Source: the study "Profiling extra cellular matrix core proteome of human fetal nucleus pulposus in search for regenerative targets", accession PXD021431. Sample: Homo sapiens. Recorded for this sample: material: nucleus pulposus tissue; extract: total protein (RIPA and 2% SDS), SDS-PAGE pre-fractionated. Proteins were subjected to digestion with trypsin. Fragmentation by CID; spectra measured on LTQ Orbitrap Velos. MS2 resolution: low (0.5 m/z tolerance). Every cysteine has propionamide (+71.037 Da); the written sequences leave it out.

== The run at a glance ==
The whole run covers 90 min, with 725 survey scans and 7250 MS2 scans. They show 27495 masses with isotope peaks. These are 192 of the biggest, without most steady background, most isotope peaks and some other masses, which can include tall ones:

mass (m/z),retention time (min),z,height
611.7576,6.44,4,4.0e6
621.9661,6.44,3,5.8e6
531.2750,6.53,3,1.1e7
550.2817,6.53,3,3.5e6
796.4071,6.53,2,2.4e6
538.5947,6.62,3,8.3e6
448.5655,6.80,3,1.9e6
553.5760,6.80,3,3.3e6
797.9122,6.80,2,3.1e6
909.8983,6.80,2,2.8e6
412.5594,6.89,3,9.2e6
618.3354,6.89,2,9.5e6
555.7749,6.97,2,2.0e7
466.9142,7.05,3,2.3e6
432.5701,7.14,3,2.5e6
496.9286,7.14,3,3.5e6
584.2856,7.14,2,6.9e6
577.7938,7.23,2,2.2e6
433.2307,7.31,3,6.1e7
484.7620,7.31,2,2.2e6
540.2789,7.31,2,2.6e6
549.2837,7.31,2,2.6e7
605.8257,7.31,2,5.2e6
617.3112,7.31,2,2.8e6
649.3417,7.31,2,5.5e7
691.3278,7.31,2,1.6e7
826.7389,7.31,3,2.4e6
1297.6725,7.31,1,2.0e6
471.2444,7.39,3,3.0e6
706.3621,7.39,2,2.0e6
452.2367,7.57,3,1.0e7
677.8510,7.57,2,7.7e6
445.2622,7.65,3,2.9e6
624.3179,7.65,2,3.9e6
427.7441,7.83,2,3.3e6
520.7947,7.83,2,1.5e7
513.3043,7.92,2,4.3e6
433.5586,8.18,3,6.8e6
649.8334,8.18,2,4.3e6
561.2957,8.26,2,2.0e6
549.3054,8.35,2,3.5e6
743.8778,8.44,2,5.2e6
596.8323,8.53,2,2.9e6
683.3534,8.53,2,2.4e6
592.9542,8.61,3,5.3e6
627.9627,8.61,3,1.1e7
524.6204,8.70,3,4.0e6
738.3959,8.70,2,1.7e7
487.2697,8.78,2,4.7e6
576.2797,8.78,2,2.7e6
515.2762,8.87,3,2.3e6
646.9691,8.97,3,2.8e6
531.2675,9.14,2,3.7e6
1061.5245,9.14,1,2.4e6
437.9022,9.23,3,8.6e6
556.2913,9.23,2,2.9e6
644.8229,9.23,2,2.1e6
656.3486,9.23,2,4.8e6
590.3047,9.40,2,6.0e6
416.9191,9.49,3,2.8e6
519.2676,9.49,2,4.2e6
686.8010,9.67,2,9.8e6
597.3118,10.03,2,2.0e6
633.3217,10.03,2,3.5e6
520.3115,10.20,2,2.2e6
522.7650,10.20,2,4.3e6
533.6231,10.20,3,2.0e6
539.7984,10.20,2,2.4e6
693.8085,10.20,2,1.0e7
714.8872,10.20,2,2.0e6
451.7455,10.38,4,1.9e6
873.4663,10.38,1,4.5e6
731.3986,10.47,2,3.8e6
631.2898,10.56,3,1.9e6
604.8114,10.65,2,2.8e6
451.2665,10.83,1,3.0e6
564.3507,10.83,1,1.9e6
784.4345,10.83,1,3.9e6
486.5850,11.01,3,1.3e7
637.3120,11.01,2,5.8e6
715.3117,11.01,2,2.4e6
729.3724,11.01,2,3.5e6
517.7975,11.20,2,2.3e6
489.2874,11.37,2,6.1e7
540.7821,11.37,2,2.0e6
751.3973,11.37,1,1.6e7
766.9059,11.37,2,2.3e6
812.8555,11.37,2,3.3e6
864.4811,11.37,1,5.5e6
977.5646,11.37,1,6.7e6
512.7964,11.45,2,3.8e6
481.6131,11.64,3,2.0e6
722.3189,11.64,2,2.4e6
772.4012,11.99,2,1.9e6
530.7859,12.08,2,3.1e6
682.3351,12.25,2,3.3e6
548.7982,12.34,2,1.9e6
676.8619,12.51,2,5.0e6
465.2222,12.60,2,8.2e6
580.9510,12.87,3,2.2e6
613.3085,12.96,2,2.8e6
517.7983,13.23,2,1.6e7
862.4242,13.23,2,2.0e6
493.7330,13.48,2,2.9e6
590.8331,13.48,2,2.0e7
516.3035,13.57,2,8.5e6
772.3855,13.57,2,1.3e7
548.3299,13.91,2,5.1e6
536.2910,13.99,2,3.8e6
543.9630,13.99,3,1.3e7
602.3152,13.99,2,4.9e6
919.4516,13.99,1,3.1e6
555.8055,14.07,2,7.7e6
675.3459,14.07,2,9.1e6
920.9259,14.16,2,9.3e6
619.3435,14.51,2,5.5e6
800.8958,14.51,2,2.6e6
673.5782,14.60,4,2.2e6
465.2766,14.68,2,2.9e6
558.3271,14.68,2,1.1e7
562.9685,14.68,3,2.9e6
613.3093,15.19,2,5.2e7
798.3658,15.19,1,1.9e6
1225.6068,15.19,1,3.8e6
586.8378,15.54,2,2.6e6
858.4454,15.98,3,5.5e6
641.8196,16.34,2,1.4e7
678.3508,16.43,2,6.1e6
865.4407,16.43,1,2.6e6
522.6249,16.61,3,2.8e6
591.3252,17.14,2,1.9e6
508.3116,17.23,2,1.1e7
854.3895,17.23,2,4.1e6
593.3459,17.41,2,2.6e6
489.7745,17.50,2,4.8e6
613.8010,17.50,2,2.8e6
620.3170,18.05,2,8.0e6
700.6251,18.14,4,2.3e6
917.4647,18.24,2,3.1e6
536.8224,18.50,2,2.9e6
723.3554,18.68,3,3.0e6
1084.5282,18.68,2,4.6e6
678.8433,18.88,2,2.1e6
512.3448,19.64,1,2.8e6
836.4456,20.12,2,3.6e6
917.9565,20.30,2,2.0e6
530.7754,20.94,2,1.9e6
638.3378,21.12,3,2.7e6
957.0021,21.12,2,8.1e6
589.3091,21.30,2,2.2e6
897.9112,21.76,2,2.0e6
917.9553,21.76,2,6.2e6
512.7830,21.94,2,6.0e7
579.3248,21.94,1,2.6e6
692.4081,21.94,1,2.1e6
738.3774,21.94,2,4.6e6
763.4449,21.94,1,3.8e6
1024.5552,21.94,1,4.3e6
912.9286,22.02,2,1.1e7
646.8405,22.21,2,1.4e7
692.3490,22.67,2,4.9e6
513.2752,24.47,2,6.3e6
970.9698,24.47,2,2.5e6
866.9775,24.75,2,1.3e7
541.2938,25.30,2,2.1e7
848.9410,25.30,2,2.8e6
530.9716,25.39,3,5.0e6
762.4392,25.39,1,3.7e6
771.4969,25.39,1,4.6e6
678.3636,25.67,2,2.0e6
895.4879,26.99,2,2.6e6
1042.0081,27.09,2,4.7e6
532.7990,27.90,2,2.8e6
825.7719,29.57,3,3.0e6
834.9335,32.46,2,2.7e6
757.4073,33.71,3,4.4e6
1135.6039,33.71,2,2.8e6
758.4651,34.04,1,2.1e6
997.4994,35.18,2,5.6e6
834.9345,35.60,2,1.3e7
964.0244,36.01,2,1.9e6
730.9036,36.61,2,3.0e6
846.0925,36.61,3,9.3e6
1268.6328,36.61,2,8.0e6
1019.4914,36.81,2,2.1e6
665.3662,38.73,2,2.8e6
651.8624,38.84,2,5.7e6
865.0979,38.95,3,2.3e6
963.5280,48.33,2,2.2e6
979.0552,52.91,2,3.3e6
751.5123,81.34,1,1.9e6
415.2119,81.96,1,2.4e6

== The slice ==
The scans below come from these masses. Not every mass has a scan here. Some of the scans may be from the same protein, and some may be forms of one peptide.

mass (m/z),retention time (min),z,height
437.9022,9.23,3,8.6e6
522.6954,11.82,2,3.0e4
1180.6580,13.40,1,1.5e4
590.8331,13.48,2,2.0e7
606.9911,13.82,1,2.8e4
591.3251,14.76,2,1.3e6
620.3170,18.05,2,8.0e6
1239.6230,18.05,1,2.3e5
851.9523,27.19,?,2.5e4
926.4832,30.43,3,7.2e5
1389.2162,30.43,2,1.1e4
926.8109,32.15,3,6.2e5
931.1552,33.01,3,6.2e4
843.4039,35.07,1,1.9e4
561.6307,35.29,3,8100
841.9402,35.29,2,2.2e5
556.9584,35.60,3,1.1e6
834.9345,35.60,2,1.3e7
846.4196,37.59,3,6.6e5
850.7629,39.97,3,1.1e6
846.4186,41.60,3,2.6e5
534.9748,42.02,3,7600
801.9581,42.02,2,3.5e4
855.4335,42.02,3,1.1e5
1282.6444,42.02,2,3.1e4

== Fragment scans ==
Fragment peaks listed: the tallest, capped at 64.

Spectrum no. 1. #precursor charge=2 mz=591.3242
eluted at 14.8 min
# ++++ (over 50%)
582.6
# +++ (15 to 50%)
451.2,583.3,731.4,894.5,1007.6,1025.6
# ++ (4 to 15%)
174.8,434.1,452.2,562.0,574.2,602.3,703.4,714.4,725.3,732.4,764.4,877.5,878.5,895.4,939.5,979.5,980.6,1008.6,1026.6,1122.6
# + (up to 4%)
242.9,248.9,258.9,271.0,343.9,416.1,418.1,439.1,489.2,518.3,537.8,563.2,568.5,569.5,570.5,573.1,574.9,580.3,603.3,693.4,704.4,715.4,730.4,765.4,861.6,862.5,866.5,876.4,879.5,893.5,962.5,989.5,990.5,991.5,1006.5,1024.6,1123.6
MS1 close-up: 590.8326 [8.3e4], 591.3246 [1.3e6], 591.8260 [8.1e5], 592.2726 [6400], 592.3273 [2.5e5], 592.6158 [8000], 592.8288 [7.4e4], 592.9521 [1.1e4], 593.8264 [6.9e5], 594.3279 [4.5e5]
Peak identities: y3 (451.2), y4 (580.3), y5 (693.4), y6 (764.4), y7 (878.5), y8 (1025.6), b4 (489.2), b5 (602.3), b6 (731.4), b7 (894.5), b8 (1007.6), b6-17 (714.4), b7-17 (877.5), b8-18 (989.5), b8-17 (990.5), a6 (703.4), a8 (979.5), precursor-18(2+) (582.6), precursor-17(2+) (583.3), y3 13C (452.2), b5 13C (603.3), b6-17 13C (715.4), b6 13C (732.4), y6 13C (765.4), y7 13C (879.5), b7 13C (895.4), b8-17 13C (991.5), y8 13C (1026.6)
Top candidate: RFNALQ[Deamidated]YLR - 0.99

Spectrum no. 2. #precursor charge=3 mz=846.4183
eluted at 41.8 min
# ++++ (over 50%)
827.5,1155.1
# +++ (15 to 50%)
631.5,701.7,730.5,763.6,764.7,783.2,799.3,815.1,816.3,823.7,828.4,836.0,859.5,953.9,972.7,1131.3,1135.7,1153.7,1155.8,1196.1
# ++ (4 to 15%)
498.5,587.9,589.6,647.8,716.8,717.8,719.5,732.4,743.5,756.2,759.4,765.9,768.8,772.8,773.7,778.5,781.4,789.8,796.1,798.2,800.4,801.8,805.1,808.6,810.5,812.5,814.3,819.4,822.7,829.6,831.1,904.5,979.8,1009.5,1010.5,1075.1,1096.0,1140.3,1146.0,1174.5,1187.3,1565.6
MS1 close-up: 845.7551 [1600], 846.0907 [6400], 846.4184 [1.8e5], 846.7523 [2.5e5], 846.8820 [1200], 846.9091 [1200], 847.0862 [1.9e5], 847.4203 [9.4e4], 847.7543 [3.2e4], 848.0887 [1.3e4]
Peak identities: y5 (631.5), y6 (730.5), y7 (859.5), y8 (972.7), y9 (1135.7), y13(2+) (827.5), y19(2+) (1155.1), b15(2+) (904.5), b18(2+) (1075.1), b19(2+) (1131.3), b20(2+) (1196.1), b14-18(2+) (831.1), b20-18(2+) (1187.3)
Top candidate: N[Deamidated]IPTVNENLENYYLEVNQLEK - 0.35 or NIPTVNENLEN[Deamidated]YYLEVNQLEK - 0.30 or NIPTVNEN[Deamidated]LENYYLEVNQLEK - 0.10 or NIPTVN[Deamidated]ENLENYYLEVNQLEK - 0.10

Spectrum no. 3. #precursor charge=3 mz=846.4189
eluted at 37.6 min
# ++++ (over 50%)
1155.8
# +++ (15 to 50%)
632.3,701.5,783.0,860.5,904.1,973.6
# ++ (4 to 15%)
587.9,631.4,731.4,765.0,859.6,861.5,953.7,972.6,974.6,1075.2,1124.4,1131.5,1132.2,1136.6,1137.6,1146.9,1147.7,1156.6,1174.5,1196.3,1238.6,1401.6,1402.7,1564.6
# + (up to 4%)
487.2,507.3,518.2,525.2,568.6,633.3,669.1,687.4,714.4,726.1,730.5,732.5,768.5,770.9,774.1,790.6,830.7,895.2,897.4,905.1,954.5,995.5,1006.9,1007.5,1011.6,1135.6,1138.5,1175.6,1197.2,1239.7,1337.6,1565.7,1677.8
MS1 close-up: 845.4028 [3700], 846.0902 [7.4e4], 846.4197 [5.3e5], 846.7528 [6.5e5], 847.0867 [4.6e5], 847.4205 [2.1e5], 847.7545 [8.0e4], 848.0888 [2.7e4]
Peak identities: y4 (518.2), y5 (632.3), y6 (731.4), y7 (860.5), y8 (973.6), y9 (1136.6), y16(2+) (1006.9), y19(2+) (1155.8), b5 (525.2), b7 (768.5), b9 (995.5), b10 (1124.4), b11 (1238.6), b12 (1401.6), b12(2+) (701.5), b13 (1564.6), b13(2+) (783.0), b14 (1677.8), b15(2+) (904.1), b16(2+) (953.7), b18(2+) (1075.2), b19(2+) (1131.5), b20(2+) (1196.3), y6-17 (714.4), b5-18 (507.3), y5 13C (633.3), y6 13C (732.5), y7 13C (861.5), y8 13C (974.6), y9 13C (1137.6), b11 13C (1239.7), b12 13C (1402.7), b13 13C (1565.7)
Top candidate: NIPTVNENLENYYLEVNQ[Deamidated]LEK - 0.85 or NIPTVNENLENYYLEVN[Deamidated]QLEK - 0.10

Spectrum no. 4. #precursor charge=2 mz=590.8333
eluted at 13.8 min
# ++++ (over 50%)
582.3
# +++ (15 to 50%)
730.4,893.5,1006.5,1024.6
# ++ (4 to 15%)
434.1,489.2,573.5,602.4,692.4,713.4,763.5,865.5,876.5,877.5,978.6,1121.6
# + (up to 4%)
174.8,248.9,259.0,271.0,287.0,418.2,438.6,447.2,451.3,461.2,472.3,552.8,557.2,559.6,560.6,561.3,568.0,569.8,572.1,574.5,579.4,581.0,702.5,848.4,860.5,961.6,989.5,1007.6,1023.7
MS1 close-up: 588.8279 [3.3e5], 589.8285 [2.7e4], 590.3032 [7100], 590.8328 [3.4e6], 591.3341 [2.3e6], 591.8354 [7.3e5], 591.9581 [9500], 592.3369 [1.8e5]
Compared with scan 1, this peptide measures about 0.98 Da lighter. Recurring here: that scan's b4, b5 and y3.
Peak identities: y3 (451.3), y4 (579.4), y5 (692.4), y6 (763.5), y7 (877.5), y8 (1024.6), b4 (489.2), b5 (602.4), b6 (730.4), b7 (893.5), b8 (1006.5), y4-18 (561.3), y7-17 (860.5), b4-17 (472.3), b6-17 (713.4), b7-17 (876.5), b8-17 (989.5), a6 (702.5), a7 (865.5), a8 (978.6), precursor-18(2+) (582.3)
Top candidate: RFNALQYLR - 0.99

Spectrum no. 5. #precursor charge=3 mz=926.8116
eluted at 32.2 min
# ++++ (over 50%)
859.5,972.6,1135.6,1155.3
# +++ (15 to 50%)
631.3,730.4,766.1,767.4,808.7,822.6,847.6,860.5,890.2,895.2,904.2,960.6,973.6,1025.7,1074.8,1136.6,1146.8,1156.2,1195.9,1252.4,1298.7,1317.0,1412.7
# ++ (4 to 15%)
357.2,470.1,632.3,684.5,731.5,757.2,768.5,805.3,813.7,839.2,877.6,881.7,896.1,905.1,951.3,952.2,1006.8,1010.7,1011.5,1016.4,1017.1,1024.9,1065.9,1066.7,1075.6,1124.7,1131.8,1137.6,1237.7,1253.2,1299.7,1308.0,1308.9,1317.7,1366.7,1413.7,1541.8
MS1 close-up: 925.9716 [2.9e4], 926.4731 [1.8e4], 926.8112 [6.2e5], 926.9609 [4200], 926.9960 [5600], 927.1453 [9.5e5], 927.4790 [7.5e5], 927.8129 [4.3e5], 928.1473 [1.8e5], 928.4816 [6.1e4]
Compared with scan 3, this peptide measures about 241.18 Da heavier. The peaks in common include scan 3's y16(2+) and y19(2+). Moved by the same mass, divided by the ion's charge: that scan's b15(2+) to 1024.9 (b17(2+) here), b16(2+) to 1074.8 (b18(2+) here), b18(2+) to 1195.9 (b20(2+) here), b19(2+) to 1252.4 (b21(2+) here), b20(2+) to 1317.0 (b22(2+) here).
Peak identities: y5 (631.3), y6 (730.4), y7 (859.5), y8 (972.6), y9 (1135.6), y10 (1298.7), y11 (1412.7), y12 (1541.8), y16(2+) (1006.8), y19(2+) (1155.3), b3 (357.2), b7 (767.4), b9 (1010.7), b10 (1124.7), b11 (1237.7), b12 (1366.7), b14(2+) (822.6), b15(2+) (904.2), b16(2+) (960.6), b17(2+) (1024.9), b18(2+) (1074.8), b19(2+) (1131.8), b20(2+) (1195.9), b21(2+) (1252.4), b22(2+) (1317.0), b16-18(2+) (951.3), y5 13C (632.3), y6 13C (731.5), b7 13C (768.5), y7 13C (860.5), y8 13C (973.6), y9 13C (1136.6), y10 13C (1299.7), y11 13C (1413.7)
Top candidate: LKN[Deamidated]IPTVNENLENYYLEVNQLEK - 0.80 or LKNIPTVN[Deamidated]ENLENYYLEVNQLEK - 0.10

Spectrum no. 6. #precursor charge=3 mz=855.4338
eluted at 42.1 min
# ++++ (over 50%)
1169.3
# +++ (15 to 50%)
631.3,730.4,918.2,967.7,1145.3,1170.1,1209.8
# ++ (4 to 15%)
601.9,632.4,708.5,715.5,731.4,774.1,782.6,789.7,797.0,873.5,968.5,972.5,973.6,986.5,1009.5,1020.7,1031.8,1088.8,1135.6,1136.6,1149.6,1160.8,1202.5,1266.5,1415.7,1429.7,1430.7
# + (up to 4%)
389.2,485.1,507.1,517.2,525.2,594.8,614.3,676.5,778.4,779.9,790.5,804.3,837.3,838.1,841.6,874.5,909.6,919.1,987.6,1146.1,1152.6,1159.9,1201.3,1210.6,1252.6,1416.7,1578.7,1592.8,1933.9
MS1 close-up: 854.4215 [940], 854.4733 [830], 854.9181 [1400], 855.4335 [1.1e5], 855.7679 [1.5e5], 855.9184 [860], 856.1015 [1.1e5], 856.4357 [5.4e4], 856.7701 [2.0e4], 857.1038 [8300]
Relative to scan 3, the neutral mass is about 27.04 Da heavier. Recurring here: that scan's b5. Shifted by that mass, divided by the ion's charge: scan 3's b15(2+) to 918.2, b16(2+) to 967.7, b18(2+) to 1088.8, b19(2+) to 1145.3, b20(2+) to 1209.8.
Peak identities: y3 (389.2), y4 (517.2), y5 (631.3), y6 (730.4), y7 (873.5), y8 (986.5), y9 (1149.6), y12(2+) (778.4), y16(2+) (1020.7), y19(2+) (1169.3), b5 (525.2), b9 (1009.5), b11 (1252.6), b12 (1415.7), b12(2+) (708.5), b13 (1578.7), b15(2+) (918.2), b16 (1933.9), b16(2+) (967.7), b18(2+) (1088.8), b19(2+) (1145.3), b20(2+) (1209.8), y5-17 (614.3), y5 13C (632.4), y6 13C (731.4), y7 13C (874.5), y8 13C (987.6), b12 13C (1416.7)
Top candidate: NIPTVNE[Methyl]NLENYYLE[Methyl]VNQLEK - 0.55 or NIPTVNE[Methyl]NLE[Methyl]NYYLEVNQLEK - 0.30

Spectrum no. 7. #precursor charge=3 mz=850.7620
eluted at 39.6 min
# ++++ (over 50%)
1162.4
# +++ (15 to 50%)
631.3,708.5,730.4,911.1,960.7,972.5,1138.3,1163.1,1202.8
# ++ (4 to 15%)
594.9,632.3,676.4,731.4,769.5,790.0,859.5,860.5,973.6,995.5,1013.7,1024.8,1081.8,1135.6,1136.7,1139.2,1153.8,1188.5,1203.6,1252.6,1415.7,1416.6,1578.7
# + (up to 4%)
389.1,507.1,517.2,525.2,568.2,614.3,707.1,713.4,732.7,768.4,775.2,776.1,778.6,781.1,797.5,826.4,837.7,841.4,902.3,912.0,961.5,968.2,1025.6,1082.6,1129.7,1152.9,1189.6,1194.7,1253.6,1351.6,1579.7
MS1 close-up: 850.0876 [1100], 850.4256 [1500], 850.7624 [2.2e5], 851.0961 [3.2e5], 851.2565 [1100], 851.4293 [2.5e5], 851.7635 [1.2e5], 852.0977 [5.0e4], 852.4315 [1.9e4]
Compared with scan 3, this peptide measures about 13.03 Da heavier. Recurring here: that scan's b5, b7 and b9. Shifted by that mass, divided by the ion's charge: that scan's b13(2+) to 790.0, b15(2+) to 911.1, b16(2+) to 960.7, b18(2+) to 1081.8, b19(2+) to 1138.3.
Peak identities: y4 (517.2), y5 (631.3), y6 (730.4), y7 (859.5), y8 (972.5), y9 (1135.6), y11(2+) (707.1), y12(2+) (778.6), y19(2+) (1162.4), b5 (525.2), b7 (768.4), b9 (995.5), b11 (1252.6), b12 (1415.7), b12(2+) (708.5), b13 (1578.7), b13(2+) (790.0), b15(2+) (911.1), b16(2+) (960.7), b18(2+) (1081.8), b19(2+) (1138.3), b20(2+) (1202.8), y6-17 (713.4), y7-18 (841.4), y19-17(2+) (1153.8), y5 13C (632.3), y6 13C (731.4), y7 13C (860.5), y8 13C (973.6), y9 13C (1136.7), b11 13C (1253.6), b12 13C (1416.6), b13 13C (1579.7)
Top candidate: NIPTVNENLE[Methyl]NYYLEVNQLEK - 0.90

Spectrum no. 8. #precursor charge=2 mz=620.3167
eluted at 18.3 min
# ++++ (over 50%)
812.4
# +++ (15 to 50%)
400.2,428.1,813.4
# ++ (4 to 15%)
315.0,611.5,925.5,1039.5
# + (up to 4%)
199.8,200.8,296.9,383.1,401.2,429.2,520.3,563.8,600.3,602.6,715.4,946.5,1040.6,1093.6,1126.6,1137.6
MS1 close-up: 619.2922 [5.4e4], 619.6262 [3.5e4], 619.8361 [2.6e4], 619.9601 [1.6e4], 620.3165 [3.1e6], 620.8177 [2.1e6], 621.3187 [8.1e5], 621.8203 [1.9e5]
Peak identities: y4 (600.3), y6 (812.4), y7 (925.5), y8 (1039.5), y9 (1126.6), b3 (315.0), b4 (428.1), b8 (946.5), b9 (1093.6), a4 (400.2), precursor-18(2+) (611.5), b4 13C (429.2), y6 13C (813.4), y8 13C (1040.6)
Top candidate: ISNIPDE[Methyl]YFK - 0.85

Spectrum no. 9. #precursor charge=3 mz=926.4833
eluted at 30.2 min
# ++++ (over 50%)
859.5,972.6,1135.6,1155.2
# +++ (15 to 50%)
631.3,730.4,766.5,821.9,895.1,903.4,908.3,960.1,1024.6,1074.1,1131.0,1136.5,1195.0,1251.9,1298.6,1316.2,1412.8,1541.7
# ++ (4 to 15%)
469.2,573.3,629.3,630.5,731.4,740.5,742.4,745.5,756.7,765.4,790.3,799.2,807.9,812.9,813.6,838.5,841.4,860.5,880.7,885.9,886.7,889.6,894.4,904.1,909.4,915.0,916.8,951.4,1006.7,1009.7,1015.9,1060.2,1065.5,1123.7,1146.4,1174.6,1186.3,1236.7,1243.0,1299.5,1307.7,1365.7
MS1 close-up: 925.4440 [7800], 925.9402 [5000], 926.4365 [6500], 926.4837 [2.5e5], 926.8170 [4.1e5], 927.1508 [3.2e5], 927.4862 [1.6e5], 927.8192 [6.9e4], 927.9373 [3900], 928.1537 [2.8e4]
Against scan 7, the neutral mass is about 227.16 Da heavier. The peaks in common include that scan's y5, y6, y7, y8 and y9. Shifted by that mass, divided by the ion's charge: that scan's b12(2+) to 821.9 (b14(2+) here), b13(2+) to 903.4 (b15(2+) here), b15(2+) to 1024.6 (b17(2+) here), b16(2+) to 1074.1 (b18(2+) here), b18(2+) to 1195.0 (b20(2+) here).
Peak identities: y5 (631.3), y6 (730.4), y7 (859.5), y8 (972.6), y9 (1135.6), y10 (1298.6), y11 (1412.8), y12 (1541.7), y16(2+) (1006.7), y19(2+) (1155.2), b4 (469.2), b7 (766.5), b8 (880.7), b9 (1009.7), b10 (1123.7), b11 (1236.7), b12 (1365.7), b13(2+) (740.5), b14(2+) (821.9), b15(2+) (903.4), b16(2+) (960.1), b17(2+) (1024.6), b18(2+) (1074.1), b19(2+) (1131.0), b20(2+) (1195.0), b21(2+) (1251.9), b22(2+) (1316.2), y7-18 (841.4), b14-18(2+) (812.9), b15-18(2+) (894.4), b20-18(2+) (1186.3), y7 13C (860.5), y9 13C (1136.5), y10 13C (1299.5)
Top candidate: LKNIPTVNENLENYYLEVNQLEK - 0.99

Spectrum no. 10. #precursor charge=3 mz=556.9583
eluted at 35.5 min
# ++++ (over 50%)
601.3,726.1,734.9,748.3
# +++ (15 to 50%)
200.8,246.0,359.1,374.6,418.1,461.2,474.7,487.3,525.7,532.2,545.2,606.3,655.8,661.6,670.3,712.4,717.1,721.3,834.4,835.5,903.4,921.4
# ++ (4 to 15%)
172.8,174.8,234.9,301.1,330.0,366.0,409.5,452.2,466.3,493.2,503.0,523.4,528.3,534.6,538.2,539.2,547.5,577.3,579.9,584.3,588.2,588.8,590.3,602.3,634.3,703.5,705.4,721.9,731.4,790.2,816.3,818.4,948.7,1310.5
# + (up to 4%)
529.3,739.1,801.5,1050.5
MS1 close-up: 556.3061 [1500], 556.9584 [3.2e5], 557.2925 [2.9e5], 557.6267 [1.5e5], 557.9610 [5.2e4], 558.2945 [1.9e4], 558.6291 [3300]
Peak identities: y3 (359.1), y4 (487.3), y5 (601.3), y5(2+) (301.1), y6(2+) (374.6), y8 (948.7), y8(2+) (474.7), y9(2+) (532.2), y10(2+) (588.8), y11(2+) (670.3), y12(2+) (734.9), b3 (330.0), b4 (493.2), b5 (606.3), b6 (721.3), b7 (834.4), b8 (921.4), b8(2+) (461.2), b11 (1310.5), b11(2+) (655.8), b12(2+) (712.4), y5-17 (584.3), y6-17 (731.4), y7-17 (818.4), y9-18(2+) (523.4), y10-18(2+) (579.9), b7-18 (816.3), b8-18 (903.4), b8-18(2+) (452.2), b9-18 (1050.5), b9-18(2+) (525.7), b13-18(2+) (739.1), y7(2+) or b7(2+) (418.1), y6 or b13(2+) (748.3), y5 13C (602.3)
Top candidate: SLEYLDLSFNQIAR - 0.99

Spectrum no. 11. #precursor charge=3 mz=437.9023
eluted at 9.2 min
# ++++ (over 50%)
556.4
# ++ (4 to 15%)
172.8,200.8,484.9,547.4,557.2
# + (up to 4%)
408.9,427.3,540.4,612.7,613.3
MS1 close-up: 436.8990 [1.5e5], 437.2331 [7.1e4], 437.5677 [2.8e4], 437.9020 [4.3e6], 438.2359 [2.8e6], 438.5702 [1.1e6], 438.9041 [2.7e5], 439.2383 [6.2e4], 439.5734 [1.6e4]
Peak identities: y7(2+) (427.3), y8(2+) (484.9), y9(2+) (556.4), b3(2+) (172.8), y9-18(2+) (547.4)
Top candidate: SLE[Methyl]DLQLTHNK - 0.35

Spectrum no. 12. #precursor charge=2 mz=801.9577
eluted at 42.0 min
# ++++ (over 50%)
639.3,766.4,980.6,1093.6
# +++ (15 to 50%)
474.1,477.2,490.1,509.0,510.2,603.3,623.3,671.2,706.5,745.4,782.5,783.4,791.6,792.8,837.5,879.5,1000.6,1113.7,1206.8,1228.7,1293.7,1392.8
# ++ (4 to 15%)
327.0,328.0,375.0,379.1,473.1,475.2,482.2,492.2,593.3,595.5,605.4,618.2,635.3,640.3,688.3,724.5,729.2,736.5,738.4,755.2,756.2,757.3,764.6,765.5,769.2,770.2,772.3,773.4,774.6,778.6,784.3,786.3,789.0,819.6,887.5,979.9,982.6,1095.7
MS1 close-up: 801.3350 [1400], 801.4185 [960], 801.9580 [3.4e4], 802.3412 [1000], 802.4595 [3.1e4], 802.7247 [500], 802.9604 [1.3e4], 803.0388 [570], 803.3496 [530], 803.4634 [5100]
Peak identities: y4 (490.1), y5 (603.3), y6 (766.4), y7 (879.5), y8 (980.6), y9 (1093.6), y10 (1206.8), y11 (1293.7), y12 (1392.8), y13(2+) (745.4), b5 (510.2), b6 (623.3), b7 (724.5), b8 (837.5), b9 (1000.6), b10 (1113.7), b11 (1228.7), y4-17 (473.1), b4-18 (379.1), b6-18 (605.4), b7-18 (706.5), b8-18 (819.6), b9-18 (982.6), b10-18 (1095.7), a6 (595.5), precursor-18(2+) (792.8)
Top candidate: LPVSLLTLYLDNNK - 0.99

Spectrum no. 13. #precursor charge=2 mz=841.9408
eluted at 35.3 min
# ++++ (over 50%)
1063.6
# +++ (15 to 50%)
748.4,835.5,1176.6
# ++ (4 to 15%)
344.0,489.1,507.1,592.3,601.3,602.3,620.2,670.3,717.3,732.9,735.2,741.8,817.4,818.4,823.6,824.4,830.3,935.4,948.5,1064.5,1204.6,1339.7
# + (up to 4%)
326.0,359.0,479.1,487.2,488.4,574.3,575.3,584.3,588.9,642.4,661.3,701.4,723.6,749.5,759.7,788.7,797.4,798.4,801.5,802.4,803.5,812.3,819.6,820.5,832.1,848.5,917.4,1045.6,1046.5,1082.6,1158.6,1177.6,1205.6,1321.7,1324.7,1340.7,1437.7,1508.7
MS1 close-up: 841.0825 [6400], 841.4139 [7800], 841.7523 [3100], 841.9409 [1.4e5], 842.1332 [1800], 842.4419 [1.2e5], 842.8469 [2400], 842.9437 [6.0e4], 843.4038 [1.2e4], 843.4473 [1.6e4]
Compared with scan 10, this peptide measures about 14.01 Da heavier. Shared peaks include that scan's y4, y5, y8, y10(2+) and y11(2+). Shifted by that mass: that scan's b4 to 507.1, b5 to 620.2, b6 to 735.2, b7 to 848.5, b8 to 935.4.
Peak identities: y4 (487.2), y5 (601.3), y6 (748.4), y7 (835.5), y8 (948.5), y9 (1063.6), y10 (1176.6), y10(2+) (588.9), y11 (1339.7), y11(2+) (670.3), y12(2+) (741.8), b4 (507.1), b5 (620.2), b6 (735.2), b7 (848.5), b8 (935.4), b9 (1082.6), b12 (1437.7), b13 (1508.7), y7-18 (817.4), y7-17 (818.4), y9-18 (1045.6), y11-18 (1321.7), b4-18 (489.1), b6-18 (717.3), b7-18 (830.3), b8-18 (917.4), a4 (479.1), a5 (592.3), a7 (820.5), y6 13C (749.5), y7-17 13C (819.6), y10 13C (1177.6), y11 13C (1340.7)
Top candidate: SLE[Methyl]YLDLSFNQIAR - 0.90

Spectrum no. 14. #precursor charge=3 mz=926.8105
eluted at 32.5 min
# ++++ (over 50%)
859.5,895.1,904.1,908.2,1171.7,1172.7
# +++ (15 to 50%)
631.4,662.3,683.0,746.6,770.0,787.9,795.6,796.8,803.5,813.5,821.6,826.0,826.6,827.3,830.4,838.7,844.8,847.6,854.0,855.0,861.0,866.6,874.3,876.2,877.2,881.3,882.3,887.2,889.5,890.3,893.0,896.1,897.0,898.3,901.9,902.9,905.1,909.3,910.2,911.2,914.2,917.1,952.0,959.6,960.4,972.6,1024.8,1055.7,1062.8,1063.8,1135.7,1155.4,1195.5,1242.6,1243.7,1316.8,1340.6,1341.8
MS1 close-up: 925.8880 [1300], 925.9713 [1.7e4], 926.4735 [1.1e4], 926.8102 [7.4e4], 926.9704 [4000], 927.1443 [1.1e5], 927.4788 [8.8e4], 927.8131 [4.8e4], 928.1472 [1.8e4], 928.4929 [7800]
Peak identities: y5 (631.4), y7 (859.5), y8 (972.6), y9 (1135.7), b15(2+) (904.1), b16(2+) (960.4), b22(2+) (1316.8)
Top candidate: LKNIPTVN[Deamidated]ENLENYYLEVNQLEK - 0.35 or LKN[Deamidated]IPTVNENLENYYLEVNQLEK - 0.25 or LKNIPTVNENLEN[Deamidated]YYLEVNQLEK - 0.15 or LKNIPTVNEN[Deamidated]LENYYLEVNQLEK - 0.10

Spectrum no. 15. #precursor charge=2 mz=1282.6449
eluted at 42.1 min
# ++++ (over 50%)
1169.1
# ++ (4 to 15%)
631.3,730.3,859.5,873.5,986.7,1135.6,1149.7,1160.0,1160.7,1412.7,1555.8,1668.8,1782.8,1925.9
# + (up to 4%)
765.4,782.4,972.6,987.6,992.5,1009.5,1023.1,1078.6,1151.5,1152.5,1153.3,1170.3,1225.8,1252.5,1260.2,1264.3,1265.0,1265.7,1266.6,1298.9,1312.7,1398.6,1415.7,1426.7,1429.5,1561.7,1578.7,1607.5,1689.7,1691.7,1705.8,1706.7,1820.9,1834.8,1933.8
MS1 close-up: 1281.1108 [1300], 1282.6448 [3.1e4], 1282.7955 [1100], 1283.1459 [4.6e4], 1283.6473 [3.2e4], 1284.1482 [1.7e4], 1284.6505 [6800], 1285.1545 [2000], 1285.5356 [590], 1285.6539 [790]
Relative to scan 7, the neutral mass is about 14.01 Da heavier. The peaks in common include that scan's b12, b13, y5 and y6. Moved by the same mass, divided by the ion's charge: scan 7's b9 to 1009.5, y7 to 873.5, y8 to 986.7, y9 to 1149.7, y19(2+) to 1169.1.
Peak identities: y5 (631.3), y6 (730.3), y7 (873.5), y8 (986.7), y9 (1149.7), y10 (1312.7), y11 (1426.7), y12 (1555.8), y13 (1668.8), y14 (1782.8), y15 (1925.9), y19(2+) (1169.1), b9 (1009.5), b12 (1415.7), b13 (1578.7), b15 (1834.8), y19-18(2+) (1160.0), b9-17 (992.5), y8 13C (987.6)
Top candidate: NIPTVNE[Methyl]NLENYYLE[Methyl]VNQLEK - 0.90

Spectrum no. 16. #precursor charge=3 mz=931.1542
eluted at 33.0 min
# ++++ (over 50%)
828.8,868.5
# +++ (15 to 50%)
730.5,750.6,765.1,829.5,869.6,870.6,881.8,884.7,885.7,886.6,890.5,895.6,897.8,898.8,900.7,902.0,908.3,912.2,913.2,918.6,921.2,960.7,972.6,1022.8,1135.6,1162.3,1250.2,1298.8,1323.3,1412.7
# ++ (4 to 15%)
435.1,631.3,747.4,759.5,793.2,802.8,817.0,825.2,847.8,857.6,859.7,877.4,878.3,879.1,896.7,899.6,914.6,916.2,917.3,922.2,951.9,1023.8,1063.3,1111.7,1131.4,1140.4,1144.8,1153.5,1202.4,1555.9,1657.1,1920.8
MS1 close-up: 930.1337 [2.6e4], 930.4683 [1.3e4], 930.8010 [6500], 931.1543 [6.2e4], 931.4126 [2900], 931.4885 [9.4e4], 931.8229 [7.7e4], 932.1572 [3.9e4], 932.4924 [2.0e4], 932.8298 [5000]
Peak identities: y5 (631.3), y6 (730.5), y7 (859.7), y8 (972.6), y9 (1135.6), y10 (1298.8), y11 (1412.7), y17(2+) (1063.3), y19(2+) (1162.3), b13(2+) (747.4), b14(2+) (828.8), b20(2+) (1202.4), b22(2+) (1323.3)
Top candidate: LKNIPTVNE[Methyl]NLENYYLEVNQLEK - 0.45 or LKNIPTVNENLE[Methyl]NYYLEVNQLEK - 0.40

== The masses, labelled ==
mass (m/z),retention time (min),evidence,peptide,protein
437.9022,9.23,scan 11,SLE[Methyl]DLQLTHNK (only a guess),"LUM, if the peptide is right"
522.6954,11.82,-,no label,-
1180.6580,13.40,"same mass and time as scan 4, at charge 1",RFNALQYLR,LUM
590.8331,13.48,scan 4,RFNALQYLR,LUM
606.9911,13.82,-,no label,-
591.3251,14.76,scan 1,RFNALQ[Deamidated]YLR,LUM
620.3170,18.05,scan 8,ISNIPDE[Methyl]YFK,LUM
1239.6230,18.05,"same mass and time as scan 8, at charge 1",ISNIPDE[Methyl]YFK,LUM
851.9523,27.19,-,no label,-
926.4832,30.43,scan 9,LKNIPTVNENLENYYLEVNQLEK,LUM
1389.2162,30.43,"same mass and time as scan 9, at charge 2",LKNIPTVNENLENYYLEVNQLEK,LUM
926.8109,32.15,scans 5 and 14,LKN[Deamidated]IPTVNENLENYYLEVNQLEK (site uncertain),LUM
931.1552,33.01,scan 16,LKNIPTVNE[Methyl]NLENYYLEVNQLEK (site uncertain),LUM
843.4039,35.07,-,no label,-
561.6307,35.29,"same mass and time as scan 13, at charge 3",SLE[Methyl]YLDLSFNQIAR,LUM
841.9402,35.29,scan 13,SLE[Methyl]YLDLSFNQIAR,LUM
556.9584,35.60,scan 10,SLEYLDLSFNQIAR,LUM
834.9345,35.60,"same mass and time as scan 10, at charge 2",SLEYLDLSFNQIAR,LUM
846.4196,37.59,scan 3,NIPTVNENLENYYLEVNQ[Deamidated]LEK (site uncertain),LUM
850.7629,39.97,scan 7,NIPTVNENLE[Methyl]NYYLEVNQLEK,LUM
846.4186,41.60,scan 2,N[Deamidated]IPTVNENLENYYLEVNQLEK (site uncertain),LUM
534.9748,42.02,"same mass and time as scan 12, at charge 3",LPVSLLTLYLDNNK,LUM
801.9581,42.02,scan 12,LPVSLLTLYLDNNK,LUM
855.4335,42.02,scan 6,NIPTVNE[Methyl]NLENYYLE[Methyl]VNQLEK (site uncertain),LUM
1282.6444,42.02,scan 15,NIPTVNE[Methyl]NLENYYLE[Methyl]VNQLEK,LUM

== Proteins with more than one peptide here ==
- Scans 1, 2, 3, 4, 5, 6, 7, 8, 9, 10, 12, 13, 14, 15 and 16: 6 peptides of Lumican (LUM, P51884). These scans cover residues 185-198, 203-235 and 266-288 of its 338 residues. Scan 11 may belong here too.